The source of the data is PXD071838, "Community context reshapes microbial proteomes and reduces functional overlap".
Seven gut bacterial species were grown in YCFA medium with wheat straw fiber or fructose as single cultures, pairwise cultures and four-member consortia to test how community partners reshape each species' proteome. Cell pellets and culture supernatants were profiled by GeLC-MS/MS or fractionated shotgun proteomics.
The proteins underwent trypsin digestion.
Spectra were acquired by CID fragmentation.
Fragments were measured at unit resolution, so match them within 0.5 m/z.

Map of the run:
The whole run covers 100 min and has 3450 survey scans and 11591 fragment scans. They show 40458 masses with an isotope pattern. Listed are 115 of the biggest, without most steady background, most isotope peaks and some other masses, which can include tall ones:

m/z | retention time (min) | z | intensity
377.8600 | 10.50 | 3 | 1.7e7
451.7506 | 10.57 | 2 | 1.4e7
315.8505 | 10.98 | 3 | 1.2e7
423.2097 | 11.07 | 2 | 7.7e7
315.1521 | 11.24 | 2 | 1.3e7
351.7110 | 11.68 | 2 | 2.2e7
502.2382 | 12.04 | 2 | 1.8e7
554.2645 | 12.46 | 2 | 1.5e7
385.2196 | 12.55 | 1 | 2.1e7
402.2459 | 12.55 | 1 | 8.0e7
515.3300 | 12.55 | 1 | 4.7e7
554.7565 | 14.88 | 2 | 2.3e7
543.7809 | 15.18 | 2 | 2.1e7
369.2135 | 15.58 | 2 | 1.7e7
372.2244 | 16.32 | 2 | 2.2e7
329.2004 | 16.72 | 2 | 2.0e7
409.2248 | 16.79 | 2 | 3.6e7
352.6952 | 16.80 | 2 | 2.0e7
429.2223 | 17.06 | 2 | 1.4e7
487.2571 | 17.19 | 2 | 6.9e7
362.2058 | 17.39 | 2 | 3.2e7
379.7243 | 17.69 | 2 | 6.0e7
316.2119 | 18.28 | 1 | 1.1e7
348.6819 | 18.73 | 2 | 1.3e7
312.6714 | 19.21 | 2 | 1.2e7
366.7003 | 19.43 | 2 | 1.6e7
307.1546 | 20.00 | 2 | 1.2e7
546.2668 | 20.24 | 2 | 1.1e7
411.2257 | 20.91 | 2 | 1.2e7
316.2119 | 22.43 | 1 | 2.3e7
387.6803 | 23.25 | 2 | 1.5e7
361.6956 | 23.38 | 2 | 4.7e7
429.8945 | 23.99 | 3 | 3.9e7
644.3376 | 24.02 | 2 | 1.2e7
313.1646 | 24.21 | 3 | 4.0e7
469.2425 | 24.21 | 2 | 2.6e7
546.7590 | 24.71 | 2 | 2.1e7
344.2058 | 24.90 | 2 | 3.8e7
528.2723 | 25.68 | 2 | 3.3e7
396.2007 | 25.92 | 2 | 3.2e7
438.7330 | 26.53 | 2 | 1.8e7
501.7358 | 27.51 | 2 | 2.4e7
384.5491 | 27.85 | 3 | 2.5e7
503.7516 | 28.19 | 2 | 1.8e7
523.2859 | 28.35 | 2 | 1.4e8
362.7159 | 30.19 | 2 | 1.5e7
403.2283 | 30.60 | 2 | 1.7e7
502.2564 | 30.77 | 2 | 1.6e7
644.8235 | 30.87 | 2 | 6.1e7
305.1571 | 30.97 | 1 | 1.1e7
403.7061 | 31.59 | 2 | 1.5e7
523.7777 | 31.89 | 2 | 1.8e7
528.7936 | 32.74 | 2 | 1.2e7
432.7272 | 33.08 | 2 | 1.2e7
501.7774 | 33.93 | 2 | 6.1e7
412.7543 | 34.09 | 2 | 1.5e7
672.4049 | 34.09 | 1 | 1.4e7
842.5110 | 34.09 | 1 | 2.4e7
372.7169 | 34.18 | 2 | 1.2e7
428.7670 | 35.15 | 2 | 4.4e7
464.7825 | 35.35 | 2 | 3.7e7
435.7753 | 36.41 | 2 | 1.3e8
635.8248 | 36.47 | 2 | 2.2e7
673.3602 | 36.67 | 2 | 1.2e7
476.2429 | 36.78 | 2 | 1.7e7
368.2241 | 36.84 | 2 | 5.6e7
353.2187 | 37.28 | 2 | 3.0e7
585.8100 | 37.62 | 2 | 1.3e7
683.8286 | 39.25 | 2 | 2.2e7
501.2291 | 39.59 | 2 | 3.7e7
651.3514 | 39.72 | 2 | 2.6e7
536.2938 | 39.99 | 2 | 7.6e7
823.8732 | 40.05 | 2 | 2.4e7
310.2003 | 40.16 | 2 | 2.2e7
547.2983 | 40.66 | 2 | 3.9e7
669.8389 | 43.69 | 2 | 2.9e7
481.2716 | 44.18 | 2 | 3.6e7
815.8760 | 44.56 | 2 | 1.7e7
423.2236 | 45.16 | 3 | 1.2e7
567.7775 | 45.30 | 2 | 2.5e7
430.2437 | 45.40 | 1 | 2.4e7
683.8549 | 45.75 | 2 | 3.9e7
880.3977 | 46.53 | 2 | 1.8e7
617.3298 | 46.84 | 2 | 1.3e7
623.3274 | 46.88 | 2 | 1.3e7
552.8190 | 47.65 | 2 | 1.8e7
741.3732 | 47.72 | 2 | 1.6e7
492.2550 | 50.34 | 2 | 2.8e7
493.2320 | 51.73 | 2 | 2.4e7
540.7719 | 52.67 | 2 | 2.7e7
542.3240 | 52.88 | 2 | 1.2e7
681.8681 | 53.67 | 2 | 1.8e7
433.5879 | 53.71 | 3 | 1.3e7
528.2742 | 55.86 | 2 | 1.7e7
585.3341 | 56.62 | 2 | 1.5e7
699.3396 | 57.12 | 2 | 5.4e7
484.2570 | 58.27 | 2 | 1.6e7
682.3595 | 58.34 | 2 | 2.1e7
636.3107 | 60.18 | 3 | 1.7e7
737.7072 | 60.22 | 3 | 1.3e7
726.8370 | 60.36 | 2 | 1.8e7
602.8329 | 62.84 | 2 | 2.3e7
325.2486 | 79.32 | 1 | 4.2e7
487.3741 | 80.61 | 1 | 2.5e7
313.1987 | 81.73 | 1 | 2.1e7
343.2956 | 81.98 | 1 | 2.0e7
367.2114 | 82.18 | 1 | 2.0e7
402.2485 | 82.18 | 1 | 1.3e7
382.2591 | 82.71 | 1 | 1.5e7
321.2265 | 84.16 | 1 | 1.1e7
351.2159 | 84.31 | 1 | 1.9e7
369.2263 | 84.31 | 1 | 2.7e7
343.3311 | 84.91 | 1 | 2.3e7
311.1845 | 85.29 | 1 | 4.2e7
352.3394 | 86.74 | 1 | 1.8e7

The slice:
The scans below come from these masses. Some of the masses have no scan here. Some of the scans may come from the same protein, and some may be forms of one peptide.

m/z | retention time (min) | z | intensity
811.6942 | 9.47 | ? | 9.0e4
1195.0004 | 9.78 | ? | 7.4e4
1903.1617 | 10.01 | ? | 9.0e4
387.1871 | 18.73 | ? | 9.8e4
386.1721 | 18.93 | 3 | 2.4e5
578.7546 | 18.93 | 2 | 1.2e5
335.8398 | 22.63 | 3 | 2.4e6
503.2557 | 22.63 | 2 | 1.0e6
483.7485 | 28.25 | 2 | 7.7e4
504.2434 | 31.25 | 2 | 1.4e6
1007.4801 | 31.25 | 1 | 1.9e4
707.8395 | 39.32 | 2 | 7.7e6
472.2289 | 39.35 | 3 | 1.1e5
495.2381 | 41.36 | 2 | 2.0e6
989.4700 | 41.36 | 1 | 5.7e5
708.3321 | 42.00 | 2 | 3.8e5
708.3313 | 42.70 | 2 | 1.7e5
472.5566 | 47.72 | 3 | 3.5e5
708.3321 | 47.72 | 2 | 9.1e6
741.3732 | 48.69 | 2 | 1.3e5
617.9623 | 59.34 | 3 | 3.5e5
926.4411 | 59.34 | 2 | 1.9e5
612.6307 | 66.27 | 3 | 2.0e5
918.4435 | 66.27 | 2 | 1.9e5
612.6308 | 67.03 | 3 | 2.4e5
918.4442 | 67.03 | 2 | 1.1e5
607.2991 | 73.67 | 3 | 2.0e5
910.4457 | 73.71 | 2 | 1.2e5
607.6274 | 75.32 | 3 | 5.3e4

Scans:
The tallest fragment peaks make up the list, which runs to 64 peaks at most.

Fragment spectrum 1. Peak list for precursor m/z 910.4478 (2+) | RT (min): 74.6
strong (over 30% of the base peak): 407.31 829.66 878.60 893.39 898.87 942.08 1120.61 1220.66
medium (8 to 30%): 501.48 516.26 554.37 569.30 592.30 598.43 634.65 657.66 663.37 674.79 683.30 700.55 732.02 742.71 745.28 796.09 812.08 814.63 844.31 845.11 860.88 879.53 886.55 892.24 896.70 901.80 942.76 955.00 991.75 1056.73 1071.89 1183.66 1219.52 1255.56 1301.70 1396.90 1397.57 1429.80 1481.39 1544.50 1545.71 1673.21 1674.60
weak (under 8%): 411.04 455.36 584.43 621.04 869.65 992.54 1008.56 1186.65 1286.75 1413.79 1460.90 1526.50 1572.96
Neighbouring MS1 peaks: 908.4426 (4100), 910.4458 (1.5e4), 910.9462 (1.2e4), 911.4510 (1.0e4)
Sequences that fit: {"MVEQIVELDENLMEK": 0.99}
Interpreted peaks:
y9	1120.61
y7	878.60
y3	407.31
b7	829.66
y10	1219.52
precursor-H2O²⁺	901.80
b6	700.55
y8	991.75
y14²⁺	845.11
b12-NH3	1396.90
b6-NH3	683.30
y5	634.65
y7 13C	879.53
b8	942.76
b12	1413.79
b10	1186.65
y12	1460.90
b5-NH3	584.43
y13-NH3	1572.96

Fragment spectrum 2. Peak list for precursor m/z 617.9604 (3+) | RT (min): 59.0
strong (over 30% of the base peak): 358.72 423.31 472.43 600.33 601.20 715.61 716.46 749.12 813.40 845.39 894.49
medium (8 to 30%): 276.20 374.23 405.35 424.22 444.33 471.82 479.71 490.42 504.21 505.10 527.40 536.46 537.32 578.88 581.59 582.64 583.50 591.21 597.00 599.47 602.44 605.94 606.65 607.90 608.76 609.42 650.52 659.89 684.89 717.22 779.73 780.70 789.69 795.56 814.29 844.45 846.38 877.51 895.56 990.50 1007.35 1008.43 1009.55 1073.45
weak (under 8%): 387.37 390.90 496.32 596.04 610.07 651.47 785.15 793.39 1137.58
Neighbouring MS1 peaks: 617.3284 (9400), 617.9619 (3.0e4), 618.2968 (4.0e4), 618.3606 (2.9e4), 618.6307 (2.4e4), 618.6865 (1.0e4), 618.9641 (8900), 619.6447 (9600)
Sequences that fit: {"M(+15.99)VEQIVELDENLM(+15.99)EK": 0.99}
Interpreted peaks:
b12²⁺	715.61
b5-NH3	600.33
y3	423.31
b7	845.39
y7	894.49
b5-NH3 13C	601.20
b7 13C	846.38
b8²⁺	479.71
b5-H2O	599.47
y4	536.46
y5	650.52
y7 13C	895.56
b9	1073.45
y3-H2O	405.35
y3 13C	424.22
b4 or y8²⁺	504.21
y2	276.20
y5 13C	651.47

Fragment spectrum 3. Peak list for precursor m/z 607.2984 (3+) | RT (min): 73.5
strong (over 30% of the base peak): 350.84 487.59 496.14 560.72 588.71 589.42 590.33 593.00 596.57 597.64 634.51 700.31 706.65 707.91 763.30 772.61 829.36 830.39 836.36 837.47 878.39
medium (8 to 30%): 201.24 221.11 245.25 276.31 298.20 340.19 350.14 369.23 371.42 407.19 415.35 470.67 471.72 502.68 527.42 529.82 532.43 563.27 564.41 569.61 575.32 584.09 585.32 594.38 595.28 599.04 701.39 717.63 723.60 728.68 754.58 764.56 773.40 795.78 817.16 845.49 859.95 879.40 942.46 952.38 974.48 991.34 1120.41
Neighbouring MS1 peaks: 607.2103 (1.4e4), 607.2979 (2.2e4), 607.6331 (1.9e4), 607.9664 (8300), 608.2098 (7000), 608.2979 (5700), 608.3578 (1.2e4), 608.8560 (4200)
The same neutral mass as scan 1, in a different charge state. The peaks in common include scan 1's b6, b7, b8, y3, y7, y8 and y9.
Sequences that fit: {"MVEQIVELDENLMEK": 0.99}
Interpreted peaks:
b7	829.36
b14²⁺	837.47
b6	700.31
y7	878.39
b13²⁺	772.61
y6	763.30
y9²⁺	560.72
b7 13C	830.39
y8²⁺	496.14
y8	991.34
b6 13C	701.39
y3	407.19
b7²⁺	415.35
b8	942.46
y7 13C	879.40
y9	1120.41

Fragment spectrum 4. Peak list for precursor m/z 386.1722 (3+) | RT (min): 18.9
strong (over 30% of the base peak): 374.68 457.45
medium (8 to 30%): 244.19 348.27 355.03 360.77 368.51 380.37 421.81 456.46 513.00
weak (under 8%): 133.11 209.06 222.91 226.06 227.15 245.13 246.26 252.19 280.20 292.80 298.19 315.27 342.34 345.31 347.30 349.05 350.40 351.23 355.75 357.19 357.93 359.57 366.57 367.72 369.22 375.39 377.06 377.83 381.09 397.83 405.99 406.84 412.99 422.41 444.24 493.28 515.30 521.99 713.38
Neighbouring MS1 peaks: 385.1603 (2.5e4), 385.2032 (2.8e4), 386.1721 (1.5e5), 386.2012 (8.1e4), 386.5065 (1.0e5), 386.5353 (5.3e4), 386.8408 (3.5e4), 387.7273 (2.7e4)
Sequences that fit: {"DQAEEWHNK": 0.98}
Interpreted peaks:
y7²⁺	457.45
y8³⁺ or y5-H2O²⁺	348.27
y6²⁺	421.81
b2	244.19
y5²⁺	357.19
b2-H2O	226.06
y4²⁺	292.80
b4	444.24

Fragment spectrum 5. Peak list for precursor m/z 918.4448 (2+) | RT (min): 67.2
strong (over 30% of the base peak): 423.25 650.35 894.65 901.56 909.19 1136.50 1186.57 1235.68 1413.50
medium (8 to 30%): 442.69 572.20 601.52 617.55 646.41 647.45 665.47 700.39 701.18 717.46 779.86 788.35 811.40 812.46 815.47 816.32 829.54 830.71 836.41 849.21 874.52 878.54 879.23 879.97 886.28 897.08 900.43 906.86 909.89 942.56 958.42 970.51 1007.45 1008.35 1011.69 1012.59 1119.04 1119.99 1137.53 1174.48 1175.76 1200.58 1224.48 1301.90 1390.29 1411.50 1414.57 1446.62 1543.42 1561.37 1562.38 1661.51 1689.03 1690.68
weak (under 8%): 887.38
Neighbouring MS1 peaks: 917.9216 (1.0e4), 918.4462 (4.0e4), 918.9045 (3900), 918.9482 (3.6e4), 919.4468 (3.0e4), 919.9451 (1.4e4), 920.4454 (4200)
Compared with scan 2, the neutral mass is about 15.98 Da lighter. The peaks in common include that scan's y3, y5 and y7. Moved by the same mass: that scan's b7 to 829.54.
Sequences that fit: {"MVEQIVELDENLM(+15.99)EK": 0.90}
Interpreted peaks:
y7	894.65
precursor-H2O²⁺	909.19
y9	1136.50
b12	1413.50
y5	650.35
y10	1235.68
b10	1186.57
y3	423.25
b7	829.54
b5	601.52
b8	942.56
b6	700.39
y8	1007.45
b7-H2O	811.40
b12 13C	1414.57
b7 13C	830.71
y9 13C	1137.53

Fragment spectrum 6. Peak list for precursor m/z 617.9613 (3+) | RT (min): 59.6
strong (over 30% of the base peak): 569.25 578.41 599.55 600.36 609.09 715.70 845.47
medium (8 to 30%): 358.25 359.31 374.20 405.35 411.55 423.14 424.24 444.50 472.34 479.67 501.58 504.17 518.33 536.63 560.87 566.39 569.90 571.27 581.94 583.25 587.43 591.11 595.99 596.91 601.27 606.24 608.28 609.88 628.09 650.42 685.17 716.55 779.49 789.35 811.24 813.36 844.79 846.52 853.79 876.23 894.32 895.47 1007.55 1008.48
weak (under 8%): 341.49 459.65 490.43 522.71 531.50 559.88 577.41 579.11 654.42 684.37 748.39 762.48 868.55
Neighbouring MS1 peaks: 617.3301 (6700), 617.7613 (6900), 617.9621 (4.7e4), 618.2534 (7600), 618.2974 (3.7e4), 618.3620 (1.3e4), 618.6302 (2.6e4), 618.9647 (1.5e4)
Same precursor as scan 2. Shared peaks include scan 2's b7, b12²⁺, y5 and y7.
Sequences that fit: {"M(+15.99)VEQIVELDENLM(+15.99)EK": 0.99}
Interpreted peaks:
b12²⁺	715.70
b7	845.47
y9²⁺	569.25
y7	894.32
y3 or b7²⁺	423.14
y6	779.49
y5	650.42
y8	1007.55
b4 or y8²⁺	504.17
b7 13C	846.52
b3-H2O	358.25
y4-H2O	518.33
b14²⁺	853.79
y8 13C	1008.48
y7 13C	895.47
y6-NH3	762.48
y9-H2O²⁺	559.88

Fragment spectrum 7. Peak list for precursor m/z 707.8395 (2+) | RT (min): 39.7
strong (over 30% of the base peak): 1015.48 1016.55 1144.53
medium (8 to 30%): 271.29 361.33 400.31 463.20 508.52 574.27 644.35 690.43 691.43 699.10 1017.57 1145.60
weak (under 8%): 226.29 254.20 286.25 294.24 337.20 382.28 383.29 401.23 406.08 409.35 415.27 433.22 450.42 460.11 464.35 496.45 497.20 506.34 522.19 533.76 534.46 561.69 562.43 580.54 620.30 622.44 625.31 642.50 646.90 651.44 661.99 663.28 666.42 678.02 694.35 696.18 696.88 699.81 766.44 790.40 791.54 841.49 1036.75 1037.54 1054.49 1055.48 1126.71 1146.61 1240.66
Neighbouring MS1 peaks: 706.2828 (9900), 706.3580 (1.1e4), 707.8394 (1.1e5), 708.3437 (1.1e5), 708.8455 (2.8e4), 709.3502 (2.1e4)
Sequences that fit: {"NGVEPQSENVWR": 0.99}
Interpreted peaks:
y8	1015.48
y9	1144.53
y8 13C	1016.55
y9 13C	1145.60
y8²⁺	508.52
precursor-H2O²⁺	699.10
b4	400.31
b3	271.29
y2	361.33
y4	574.27
y6	790.40
b10	1054.49
b11	1240.66
b7-H2O	694.35
b10-NH3	1037.54
b4-NH3	383.29
b3-NH3	254.20
b8	841.49
y10²⁺	622.44
b4-H2O	382.28
y6 13C	791.54
b6	625.31
b5	497.20
b4 13C	401.23

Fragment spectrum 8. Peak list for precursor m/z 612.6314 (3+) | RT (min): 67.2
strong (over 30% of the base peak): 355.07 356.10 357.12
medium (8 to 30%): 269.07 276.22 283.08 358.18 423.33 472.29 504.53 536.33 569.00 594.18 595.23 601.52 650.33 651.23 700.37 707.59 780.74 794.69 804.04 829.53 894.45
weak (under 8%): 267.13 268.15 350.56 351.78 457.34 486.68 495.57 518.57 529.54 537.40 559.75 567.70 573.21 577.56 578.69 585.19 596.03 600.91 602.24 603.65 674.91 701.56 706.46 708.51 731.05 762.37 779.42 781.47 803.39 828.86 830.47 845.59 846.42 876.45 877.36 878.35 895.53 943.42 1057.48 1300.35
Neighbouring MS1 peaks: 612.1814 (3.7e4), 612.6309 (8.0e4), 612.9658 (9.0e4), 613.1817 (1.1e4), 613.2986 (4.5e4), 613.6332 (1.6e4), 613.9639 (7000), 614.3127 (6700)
The same neutral mass as scan 5, at another charge and at about the same time. Shared peaks include that scan's b5, b6, b7, y3, y5 and y7.
Sequences that fit: {"MVEQIVELDENLM(+15.99)EK": 0.99}
Interpreted peaks:
b5	601.52
b12²⁺	707.59
b6	700.37
b7	829.53
y5	650.33
y3	423.33
y9²⁺	569.00
b13²⁺	780.74
y7	894.45
y8²⁺	504.53
y5 13C	651.23
b10²⁺	594.18
y4	536.33
y2	276.22
y13-H2O²⁺	794.69
y4²⁺	269.07
y6	779.42
b6 13C	701.56
b7 13C	830.47
y7 13C	895.53
y6-NH3	762.37
b14²⁺	845.59
y13²⁺	803.39
y7-H2O	876.45
b9²⁺	529.54
b9	1057.48
y11²⁺	674.91

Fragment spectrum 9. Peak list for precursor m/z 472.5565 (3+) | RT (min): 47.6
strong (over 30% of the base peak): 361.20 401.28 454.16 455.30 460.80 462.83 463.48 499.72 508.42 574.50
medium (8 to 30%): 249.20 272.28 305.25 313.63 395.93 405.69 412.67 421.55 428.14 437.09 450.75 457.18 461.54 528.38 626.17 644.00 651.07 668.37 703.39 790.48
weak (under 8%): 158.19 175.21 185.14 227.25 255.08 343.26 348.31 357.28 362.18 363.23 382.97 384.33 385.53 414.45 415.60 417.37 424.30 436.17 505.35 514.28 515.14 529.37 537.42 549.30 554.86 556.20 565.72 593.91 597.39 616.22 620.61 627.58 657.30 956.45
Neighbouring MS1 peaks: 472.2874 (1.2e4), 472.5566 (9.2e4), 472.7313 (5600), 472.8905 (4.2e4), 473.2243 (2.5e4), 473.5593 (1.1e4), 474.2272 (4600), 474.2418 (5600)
Relative to scan 7, this peptide measures about 0.98 Da heavier. Shared peaks include that scan's y2, y4, y6 and y8²⁺.
Sequences that fit: {"N(+0.98)GVEPQSENVWR": 0.90}
Interpreted peaks:
b4	401.28
y8²⁺	508.42
y4	574.50
y2	361.20
b10²⁺	528.38
b8-H2O²⁺	412.67
y6²⁺	395.93
b6	626.17
y6	790.48
b6²⁺	313.63
b3	272.28
y11²⁺	651.07
y5	703.39
y1	175.21
b7²⁺	357.28
y1-NH3	158.19
y2 13C	362.18
b4-NH3	384.33
b9	956.45

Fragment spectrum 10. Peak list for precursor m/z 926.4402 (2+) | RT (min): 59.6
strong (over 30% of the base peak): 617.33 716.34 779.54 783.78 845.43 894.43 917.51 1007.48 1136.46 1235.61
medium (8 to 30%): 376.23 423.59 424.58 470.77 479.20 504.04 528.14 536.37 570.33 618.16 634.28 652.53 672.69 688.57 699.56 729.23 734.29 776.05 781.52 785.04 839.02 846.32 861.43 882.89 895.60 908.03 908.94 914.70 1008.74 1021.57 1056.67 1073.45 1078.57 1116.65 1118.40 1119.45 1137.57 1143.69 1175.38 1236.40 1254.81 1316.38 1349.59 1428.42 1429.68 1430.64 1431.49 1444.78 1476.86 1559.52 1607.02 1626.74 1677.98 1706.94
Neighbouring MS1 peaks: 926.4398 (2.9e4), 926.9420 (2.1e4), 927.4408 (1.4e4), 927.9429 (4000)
The same neutral mass as scan 6, at another charge and at about the same time. The peaks in common include scan 6's b7, y6, y7 and y8.
Sequences that fit: {"M(+15.99)VEQIVELDENLM(+15.99)EK": 0.99}
Interpreted peaks:
y7	894.43
y6	779.54
y9	1136.46
y8	1007.48
precursor-H2O²⁺	917.51
y10	1235.61
b7	845.43
b6	716.34
b5	617.33
b12	1429.68
y7 13C	895.60
y4	536.37
y9 13C	1137.57
b12 13C	1430.64
y12	1476.86
b5 13C	618.16
b3	376.23
b7 13C	846.32
b9	1073.45

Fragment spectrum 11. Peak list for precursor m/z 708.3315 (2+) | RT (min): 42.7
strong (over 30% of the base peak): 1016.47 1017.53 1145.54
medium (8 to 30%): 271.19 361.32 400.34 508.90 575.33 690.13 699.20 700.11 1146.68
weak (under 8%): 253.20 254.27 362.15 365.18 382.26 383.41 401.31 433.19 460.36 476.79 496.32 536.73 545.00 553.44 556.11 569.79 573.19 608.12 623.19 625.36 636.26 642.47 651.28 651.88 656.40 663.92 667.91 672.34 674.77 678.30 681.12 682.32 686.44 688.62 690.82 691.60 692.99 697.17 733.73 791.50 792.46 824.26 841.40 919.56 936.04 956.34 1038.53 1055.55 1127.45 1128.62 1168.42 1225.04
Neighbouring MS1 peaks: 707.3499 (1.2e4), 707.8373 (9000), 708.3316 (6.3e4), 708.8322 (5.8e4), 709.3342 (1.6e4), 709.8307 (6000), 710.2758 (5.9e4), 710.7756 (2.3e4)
Against scan 7, the neutral mass is about 0.98 Da heavier. Shared peaks include that scan's b3, b4, b6, b8, y2 and y8²⁺.
Sequences that fit: {"NGVEPQSEN(+0.98)VWR": 0.99}
Interpreted peaks:
y8	1016.47
y8 13C	1017.53
y9	1145.54
b3	271.19
y9 13C	1146.68
b4	400.34
y8²⁺	508.90
precursor-NH3²⁺	700.11
precursor-H2O²⁺	699.20
y4	575.33
y2	361.32
y6	791.50
y3	460.36
b10	1055.55
b3-NH3	254.27
y9-NH3	1128.62
b10-NH3	1038.53
b3-H2O	253.20
b8	841.40
b4 13C	401.31
y2 13C	362.15
y6 13C	792.46
b6	625.36

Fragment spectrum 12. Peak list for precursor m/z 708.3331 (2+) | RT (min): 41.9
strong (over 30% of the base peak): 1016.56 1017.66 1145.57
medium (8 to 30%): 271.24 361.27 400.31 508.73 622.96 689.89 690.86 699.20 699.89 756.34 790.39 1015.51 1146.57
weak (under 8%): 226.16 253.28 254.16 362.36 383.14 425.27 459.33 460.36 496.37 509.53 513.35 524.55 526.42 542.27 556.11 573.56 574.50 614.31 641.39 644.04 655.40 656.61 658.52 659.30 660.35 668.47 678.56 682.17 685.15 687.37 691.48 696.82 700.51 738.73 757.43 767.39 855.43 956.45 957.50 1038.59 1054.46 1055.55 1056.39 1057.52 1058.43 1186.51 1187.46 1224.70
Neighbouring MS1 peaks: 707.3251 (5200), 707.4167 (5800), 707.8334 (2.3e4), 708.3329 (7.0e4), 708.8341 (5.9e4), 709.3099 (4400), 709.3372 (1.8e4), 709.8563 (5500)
Same precursor as scan 11. A modification may sit on another residue here, which would move the fragments between the two sites. Shared peaks include scan 11's b3, b4, b10, y2, y3, y8, y8²⁺ and y9.
Sequences that fit: {"NGVEPQ(+0.98)SENVWR": 0.95}
Interpreted peaks:
y8	1016.56
y9	1145.57
y8 13C	1017.66
precursor-H2O²⁺	699.20
b3	271.24
y9 13C	1146.57
b4	400.31
y2	361.27
y10²⁺	622.96
y8²⁺	508.73
y6	790.39
b10	1055.55
b9	956.45
b9 13C	957.50
y3	460.36
b10 13C	1056.39
b10-NH3	1038.59
b3-NH3	254.16
y2 13C	362.36
b3-H2O	253.28
b4-NH3	383.14

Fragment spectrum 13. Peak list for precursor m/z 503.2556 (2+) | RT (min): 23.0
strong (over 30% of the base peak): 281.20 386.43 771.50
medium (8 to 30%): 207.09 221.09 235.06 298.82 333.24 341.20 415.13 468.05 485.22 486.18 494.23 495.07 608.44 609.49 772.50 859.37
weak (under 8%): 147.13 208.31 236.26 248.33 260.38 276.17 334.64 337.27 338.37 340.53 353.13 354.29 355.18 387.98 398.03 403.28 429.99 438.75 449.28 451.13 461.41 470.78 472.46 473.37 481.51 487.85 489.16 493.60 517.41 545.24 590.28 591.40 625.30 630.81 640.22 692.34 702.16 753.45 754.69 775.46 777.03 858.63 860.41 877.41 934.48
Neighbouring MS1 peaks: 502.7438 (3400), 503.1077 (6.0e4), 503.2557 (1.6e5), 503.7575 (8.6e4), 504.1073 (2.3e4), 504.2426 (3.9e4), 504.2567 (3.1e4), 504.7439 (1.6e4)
Sequences that fit: {"AYYFKGEK": 0.99}
Interpreted peaks:
y6	771.50
y6²⁺	386.43
y6 13C	772.50
y7²⁺	468.05
y5	608.44
precursor-H2O²⁺	494.23
a2	207.09
b2	235.06
b7	859.37
y3	333.24
y5 13C	609.49
y4	461.41
y6-H2O	753.45
b7 13C	860.41
y7	934.48
b4	545.24
y2	276.17
y1	147.13

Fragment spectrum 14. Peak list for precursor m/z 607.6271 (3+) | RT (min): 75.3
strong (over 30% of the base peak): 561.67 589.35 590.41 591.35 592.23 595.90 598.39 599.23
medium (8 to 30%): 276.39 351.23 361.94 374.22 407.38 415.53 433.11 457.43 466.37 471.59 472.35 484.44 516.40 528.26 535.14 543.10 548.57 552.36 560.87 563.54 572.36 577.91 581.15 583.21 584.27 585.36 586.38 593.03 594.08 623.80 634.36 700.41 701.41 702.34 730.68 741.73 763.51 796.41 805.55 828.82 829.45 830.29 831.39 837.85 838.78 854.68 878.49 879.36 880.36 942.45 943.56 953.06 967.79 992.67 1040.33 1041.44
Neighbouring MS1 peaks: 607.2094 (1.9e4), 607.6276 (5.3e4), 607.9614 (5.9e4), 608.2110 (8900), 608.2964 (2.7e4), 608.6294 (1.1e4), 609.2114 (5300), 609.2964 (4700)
Against scan 3, the neutral mass is about 0.99 Da heavier. Recurring here: that scan's b14²⁺, y6, y7 and y9²⁺.
Sequences that fit: {"MVEQ(+0.98)IVELDENLMEK": 0.80}
Interpreted peaks:
b8²⁺	472.35
y7	878.49
y6	763.51
y5	634.36
b14²⁺	837.85
y9²⁺	560.87

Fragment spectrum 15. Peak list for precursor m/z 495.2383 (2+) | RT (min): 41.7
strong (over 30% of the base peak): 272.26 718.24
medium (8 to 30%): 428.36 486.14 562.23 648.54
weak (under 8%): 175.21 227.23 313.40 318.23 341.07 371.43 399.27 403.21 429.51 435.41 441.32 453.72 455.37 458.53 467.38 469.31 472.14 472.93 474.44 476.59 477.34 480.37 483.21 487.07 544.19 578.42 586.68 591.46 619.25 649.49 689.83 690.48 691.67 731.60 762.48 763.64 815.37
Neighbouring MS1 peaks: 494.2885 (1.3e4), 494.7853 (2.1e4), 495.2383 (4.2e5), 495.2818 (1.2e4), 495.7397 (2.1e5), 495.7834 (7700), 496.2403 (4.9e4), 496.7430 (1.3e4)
Sequences that fit: {"(-17.03)-QADTYGVPR": 0.99}
Interpreted peaks:
b7	718.24
y2	272.26
y4	428.36
precursor-H2O²⁺	486.14
b5	562.23
b5-H2O	544.19
y5	591.46
b6	619.25
y3	371.43
b4	399.27
y4 13C	429.51

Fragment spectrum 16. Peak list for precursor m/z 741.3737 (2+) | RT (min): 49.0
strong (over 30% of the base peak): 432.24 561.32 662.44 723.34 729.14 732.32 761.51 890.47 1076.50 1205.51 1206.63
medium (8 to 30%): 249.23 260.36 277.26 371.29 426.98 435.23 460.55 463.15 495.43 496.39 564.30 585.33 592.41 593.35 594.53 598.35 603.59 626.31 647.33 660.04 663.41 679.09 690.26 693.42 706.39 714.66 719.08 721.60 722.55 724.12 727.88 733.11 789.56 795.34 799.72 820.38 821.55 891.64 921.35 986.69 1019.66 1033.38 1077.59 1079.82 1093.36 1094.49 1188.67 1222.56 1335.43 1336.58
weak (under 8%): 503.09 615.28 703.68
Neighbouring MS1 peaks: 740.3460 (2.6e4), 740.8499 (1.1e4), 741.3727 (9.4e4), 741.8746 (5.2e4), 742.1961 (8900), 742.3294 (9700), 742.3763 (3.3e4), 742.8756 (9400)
Sequences that fit: {"YLEGEEVTTAELK": 0.99}
Interpreted peaks:
y11	1205.51
y10	1076.50
y8	890.47
y11 13C	1206.63
y6	662.44
precursor-H2O²⁺	732.32
y7	761.51
y5	561.32
b7	820.38
b8	921.35
y11²⁺	603.59
y8 13C	891.64
b11	1222.56
y10 13C	1077.59
a2	249.23
y6 13C	663.41
y9	1019.66
b2	277.26
b5	592.41
y12²⁺	660.04
a5	564.30
y3-H2O	371.29
b10	1093.36
y2	260.36
b7 13C	821.55
b12	1335.43
b4	463.15
b5 13C	593.35
a4	435.23

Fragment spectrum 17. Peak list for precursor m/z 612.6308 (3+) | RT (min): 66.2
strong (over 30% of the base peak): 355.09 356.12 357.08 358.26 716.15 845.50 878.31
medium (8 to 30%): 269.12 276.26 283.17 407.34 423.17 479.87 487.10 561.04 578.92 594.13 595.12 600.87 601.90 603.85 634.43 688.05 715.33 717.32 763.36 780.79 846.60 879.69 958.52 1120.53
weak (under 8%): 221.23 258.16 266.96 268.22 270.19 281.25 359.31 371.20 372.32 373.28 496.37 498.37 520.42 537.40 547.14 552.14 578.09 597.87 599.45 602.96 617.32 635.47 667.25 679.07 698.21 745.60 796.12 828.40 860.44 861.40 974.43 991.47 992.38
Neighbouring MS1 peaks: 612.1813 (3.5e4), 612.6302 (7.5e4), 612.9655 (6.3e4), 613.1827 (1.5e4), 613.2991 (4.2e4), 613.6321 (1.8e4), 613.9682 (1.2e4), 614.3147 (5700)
Compared with scan 2, this peptide measures about 15.99 Da lighter. Recurring here: that scan's b8²⁺, b12²⁺ and y2. Moved by the same mass: that scan's y3 to 407.34, y4 to 520.42, y5 to 634.43, y7 to 878.31.
Sequences that fit: {"M(+15.99)VEQIVELDENLMEK": 0.99}
Interpreted peaks:
b7 or b14²⁺	845.50
y7	878.31
b12²⁺	715.33
b8²⁺	479.87
b13²⁺	780.79
y3	407.34
y6	763.36
b8	958.52
y9	1120.53
y5	634.43
y2	276.26
b7²⁺	423.17
y9²⁺	561.04
y2-H2O	258.16
y7-H2O	860.44
y4	520.42
b9²⁺	537.40
y8	991.47
y8²⁺	496.37
y5 13C	635.47

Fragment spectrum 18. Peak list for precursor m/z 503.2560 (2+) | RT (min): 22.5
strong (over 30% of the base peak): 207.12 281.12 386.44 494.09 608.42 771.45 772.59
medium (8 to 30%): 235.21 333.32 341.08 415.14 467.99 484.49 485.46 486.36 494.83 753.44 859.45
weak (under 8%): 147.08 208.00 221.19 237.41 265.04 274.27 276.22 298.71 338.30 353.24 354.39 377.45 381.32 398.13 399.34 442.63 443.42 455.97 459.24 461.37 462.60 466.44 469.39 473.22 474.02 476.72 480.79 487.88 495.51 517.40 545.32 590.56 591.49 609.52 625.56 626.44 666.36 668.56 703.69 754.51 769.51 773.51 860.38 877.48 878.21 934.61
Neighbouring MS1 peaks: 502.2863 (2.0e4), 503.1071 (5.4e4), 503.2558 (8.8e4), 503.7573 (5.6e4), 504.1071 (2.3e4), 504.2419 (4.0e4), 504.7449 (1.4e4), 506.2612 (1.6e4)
Same precursor as scan 13 and at about the same time. Recurring here: scan 13's y1, y2, y3, y4, y5, y6, y6²⁺ and y7²⁺.
Sequences that fit: {"AYYFKGEK": 0.99}
Interpreted peaks:
y6	771.45
y6²⁺	386.44
y6 13C	772.59
y5	608.42
precursor-H2O²⁺	494.09
a2	207.12
y7²⁺	467.99
b2	235.21
b7	859.45
y3	333.32
y6-H2O	753.44
y5 13C	609.52
b3	398.13
y4	461.37
b7 13C	860.38
b4	545.32
y1	147.08
y2	276.22

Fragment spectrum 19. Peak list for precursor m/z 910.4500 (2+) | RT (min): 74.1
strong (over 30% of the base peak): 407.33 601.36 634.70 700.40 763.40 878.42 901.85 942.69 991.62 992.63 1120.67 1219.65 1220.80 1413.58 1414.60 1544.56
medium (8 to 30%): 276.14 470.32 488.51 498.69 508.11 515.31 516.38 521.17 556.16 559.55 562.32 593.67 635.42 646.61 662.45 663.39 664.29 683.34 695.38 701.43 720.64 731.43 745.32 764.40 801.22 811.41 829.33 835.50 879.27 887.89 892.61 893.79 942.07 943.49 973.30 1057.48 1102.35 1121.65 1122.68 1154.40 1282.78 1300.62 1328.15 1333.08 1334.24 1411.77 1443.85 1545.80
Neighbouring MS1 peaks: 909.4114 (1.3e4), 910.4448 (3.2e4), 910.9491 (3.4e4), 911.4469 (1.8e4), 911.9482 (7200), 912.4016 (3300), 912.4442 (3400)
The same precursor as scan 1. Shared peaks include scan 1's b7, b8, b12, y3, y7, y8, y9 and y10.
Sequences that fit: {"MVEQIVELDENLMEK": 0.90}
Interpreted peaks:
y9	1120.67
y10	1219.65
y7	878.42
y8	991.62
b8	942.69
b12	1413.58
y3	407.33
y6	763.40
b6	700.40
b12 13C	1414.60
b13	1544.56
b5	601.36
y8 13C	992.63
y10 13C	1220.80
precursor-H2O²⁺	901.85
y9 13C	1121.65
b9	1057.48
y6 13C	764.40
b4	488.51
b4-H2O	470.32
y7 13C	879.27
b7	829.33
b7-H2O	811.41
b6 13C	701.43
b6-NH3	683.34
b8 13C	943.49
b11-H2O	1282.78
b11	1300.62
y12-NH3	1443.85
y2	276.14
y6-H2O	745.32

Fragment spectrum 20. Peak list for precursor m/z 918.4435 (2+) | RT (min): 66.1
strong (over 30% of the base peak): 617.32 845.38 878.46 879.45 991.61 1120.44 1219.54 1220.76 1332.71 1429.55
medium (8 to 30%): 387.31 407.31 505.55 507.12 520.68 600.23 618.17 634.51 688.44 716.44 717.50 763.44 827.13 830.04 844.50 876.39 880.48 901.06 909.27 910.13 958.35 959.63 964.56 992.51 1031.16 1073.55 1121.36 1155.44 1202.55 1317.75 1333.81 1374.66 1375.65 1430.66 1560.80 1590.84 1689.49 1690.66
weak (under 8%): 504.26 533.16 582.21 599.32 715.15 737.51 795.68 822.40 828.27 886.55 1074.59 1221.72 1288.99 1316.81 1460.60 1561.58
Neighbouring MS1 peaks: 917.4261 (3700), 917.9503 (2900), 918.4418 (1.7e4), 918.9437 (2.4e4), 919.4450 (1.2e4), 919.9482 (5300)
The same neutral mass as scan 17, in a different charge state and at about the same time. Shared peaks include scan 17's b8, y3, y5, y6, y7, y8 and y9.
Sequences that fit: {"M(+15.99)VEQIVELDENLMEK": 0.99}
Interpreted peaks:
y10	1219.54
y7	878.46
y9	1120.44
y8	991.61
b12	1429.55
y7 13C	879.45
b7	845.38
y11	1332.71
b5	617.32
y11 13C	1333.81
y5	634.51
y3	407.31
b6	716.44
b8	958.35
b13	1560.80
b10	1202.55
b12 13C	1430.66
b6 13C	717.50
y8 13C	992.51
b5-NH3	600.23
a6	688.44
b9	1073.55
precursor-H2O²⁺	909.27
y9 13C	1121.36
y6	763.44
b5 13C	618.17
b9 13C	1074.59
y12	1460.60
y13²⁺	795.68
b11	1316.81
b5-H2O	599.32
b4	504.26

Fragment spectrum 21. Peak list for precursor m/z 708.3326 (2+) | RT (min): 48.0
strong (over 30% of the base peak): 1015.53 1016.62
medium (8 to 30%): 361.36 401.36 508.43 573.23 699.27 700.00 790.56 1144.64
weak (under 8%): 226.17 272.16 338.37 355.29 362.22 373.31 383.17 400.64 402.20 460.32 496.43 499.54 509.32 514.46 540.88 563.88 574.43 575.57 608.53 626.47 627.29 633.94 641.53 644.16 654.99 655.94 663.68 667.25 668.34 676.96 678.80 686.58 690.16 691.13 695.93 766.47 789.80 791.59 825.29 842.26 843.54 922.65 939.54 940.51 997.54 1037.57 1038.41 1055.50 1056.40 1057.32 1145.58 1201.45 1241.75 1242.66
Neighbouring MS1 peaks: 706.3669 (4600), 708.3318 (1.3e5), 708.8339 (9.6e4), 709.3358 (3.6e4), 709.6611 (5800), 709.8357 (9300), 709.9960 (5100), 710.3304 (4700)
Same precursor as scan 12, but 6 min later. A modification may sit on another residue here, which would move the fragments between the two sites. Shared peaks include scan 12's b10, y2, y3, y6 and y8²⁺.
Sequences that fit: {"N(+0.98)GVEPQSENVWR": 0.95}
Interpreted peaks:
y8	1015.53
y8 13C	1016.62
y8²⁺	508.43
y2	361.36
precursor-H2O²⁺	699.27
b4	401.36
y9²⁺	573.23
y6	790.56
y9	1144.64
b10	1055.50
y3	460.32
y9 13C	1145.58
b4-H2O	383.17
a4	373.31
b10 13C	1056.40
b10-H2O	1037.57
b4 13C	402.20
b11	1241.75
b3	272.16
b11 13C	1242.66
b8	842.26
b9-NH3	939.54
y2 13C	362.22
b10-H2O 13C	1038.41
y6 13C	791.59
b9-NH3 13C	940.51

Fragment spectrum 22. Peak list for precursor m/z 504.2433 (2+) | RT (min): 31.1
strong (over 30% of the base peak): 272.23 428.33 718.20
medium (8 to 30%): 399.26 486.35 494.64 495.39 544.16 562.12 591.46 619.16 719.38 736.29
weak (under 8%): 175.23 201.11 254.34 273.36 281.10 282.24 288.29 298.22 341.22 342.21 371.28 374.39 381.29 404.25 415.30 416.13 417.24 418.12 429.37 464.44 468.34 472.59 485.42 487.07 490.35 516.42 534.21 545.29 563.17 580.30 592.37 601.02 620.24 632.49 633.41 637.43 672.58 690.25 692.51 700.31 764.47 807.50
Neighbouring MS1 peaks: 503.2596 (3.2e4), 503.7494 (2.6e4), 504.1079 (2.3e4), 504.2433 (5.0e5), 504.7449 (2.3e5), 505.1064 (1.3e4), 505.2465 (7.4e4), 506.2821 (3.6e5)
Relative to scan 15, this peptide measures about 18.01 Da heavier. The peaks in common include that scan's y2, y3, y4 and y5. Moved by the same mass: that scan's b4 to 417.24, b5 to 580.30, b7 to 736.29.
Sequences that fit: {"Q(+0.98)ADTYGVPR": 0.99}
Interpreted peaks:
y2	272.23
y4	428.33
precursor-H2O²⁺	495.39
y5	591.46
b6-H2O	619.16
b7	736.29
b4-H2O	399.26
b5	580.30
y3	371.28
y7	807.50
y4 13C	429.37
b4	417.24
y6	692.51
y1	175.23
y5 13C	592.37
b4 13C	418.12

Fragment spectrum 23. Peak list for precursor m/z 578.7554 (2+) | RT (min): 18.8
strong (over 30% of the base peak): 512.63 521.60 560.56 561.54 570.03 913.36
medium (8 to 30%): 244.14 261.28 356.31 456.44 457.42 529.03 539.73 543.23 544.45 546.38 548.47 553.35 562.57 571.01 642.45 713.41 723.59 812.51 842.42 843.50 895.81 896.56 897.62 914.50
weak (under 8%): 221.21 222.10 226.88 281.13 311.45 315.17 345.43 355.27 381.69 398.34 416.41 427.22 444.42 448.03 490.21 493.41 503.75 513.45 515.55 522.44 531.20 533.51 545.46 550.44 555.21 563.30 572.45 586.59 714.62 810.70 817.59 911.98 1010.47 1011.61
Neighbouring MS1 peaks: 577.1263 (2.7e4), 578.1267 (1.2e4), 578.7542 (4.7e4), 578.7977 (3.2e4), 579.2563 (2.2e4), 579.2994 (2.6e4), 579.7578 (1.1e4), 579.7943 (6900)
Sequences that fit: {"DQAEEWHNK": 0.99}
Interpreted peaks:
precursor-H2O²⁺	570.03
y7	913.36
y8²⁺	521.60
y6	842.42
b2	244.14
y7 13C	914.50
y5	713.41
y2	261.28
y6 13C	843.50
b8	1010.47
y3	398.34
b4-NH3	427.22
b5-H2O	555.21
b8 13C	1011.61
b3	315.17

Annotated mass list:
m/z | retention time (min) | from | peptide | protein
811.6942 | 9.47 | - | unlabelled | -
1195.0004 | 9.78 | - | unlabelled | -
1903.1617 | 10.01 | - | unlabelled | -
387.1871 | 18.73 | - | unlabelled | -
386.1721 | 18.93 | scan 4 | DQAEEWHNK | fusA
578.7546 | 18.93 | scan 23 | DQAEEWHNK | fusA
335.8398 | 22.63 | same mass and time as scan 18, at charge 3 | AYYFKGEK | fusA
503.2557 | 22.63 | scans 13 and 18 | AYYFKGEK | fusA
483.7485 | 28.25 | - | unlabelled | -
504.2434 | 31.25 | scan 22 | Q(+0.98)ADTYGVPR | fusA
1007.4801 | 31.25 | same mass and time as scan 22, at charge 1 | Q(+0.98)ADTYGVPR | fusA
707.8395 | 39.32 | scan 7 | NGVEPQSENVWR | fusA
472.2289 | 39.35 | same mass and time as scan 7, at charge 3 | NGVEPQSENVWR | fusA
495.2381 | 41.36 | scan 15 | (-17.03)-QADTYGVPR | fusA
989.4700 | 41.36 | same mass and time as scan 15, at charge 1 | (-17.03)-QADTYGVPR | fusA
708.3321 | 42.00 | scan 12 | NGVEPQ(+0.98)SENVWR | fusA
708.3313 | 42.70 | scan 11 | NGVEPQSEN(+0.98)VWR | fusA
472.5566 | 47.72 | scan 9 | N(+0.98)GVEPQSENVWR | fusA
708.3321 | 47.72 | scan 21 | N(+0.98)GVEPQSENVWR | fusA
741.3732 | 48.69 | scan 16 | YLEGEEVTTAELK | fusA
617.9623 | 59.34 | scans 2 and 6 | M(+15.99)VEQIVELDENLM(+15.99)EK | fusA
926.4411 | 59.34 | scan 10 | M(+15.99)VEQIVELDENLM(+15.99)EK | fusA
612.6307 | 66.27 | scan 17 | M(+15.99)VEQIVELDENLMEK | fusA
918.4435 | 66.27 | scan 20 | M(+15.99)VEQIVELDENLMEK | fusA
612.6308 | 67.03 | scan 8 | MVEQIVELDENLM(+15.99)EK | fusA
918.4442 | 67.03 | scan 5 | MVEQIVELDENLM(+15.99)EK | fusA
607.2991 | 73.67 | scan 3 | MVEQIVELDENLMEK | fusA
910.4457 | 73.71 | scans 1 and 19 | MVEQIVELDENLMEK | fusA
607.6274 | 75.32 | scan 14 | MVEQ(+0.98)IVELDENLMEK (uncertain) | fusA, if the peptide is right

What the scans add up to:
- Scans 1, 2, 3, 4, 5, 6, 7, 8, 9, 10, 11, 12, 13, 15, 16, 17, 18, 19, 20, 21, 22 and 23: 6 peptides of Elongation factor G (fusA, A0A1M5ZRX4, Butyrivibrio fibrisolvens). These scans cover residues 123-143, 196-203 and 218-254 of its 706 residues. Scan 14 may belong here too.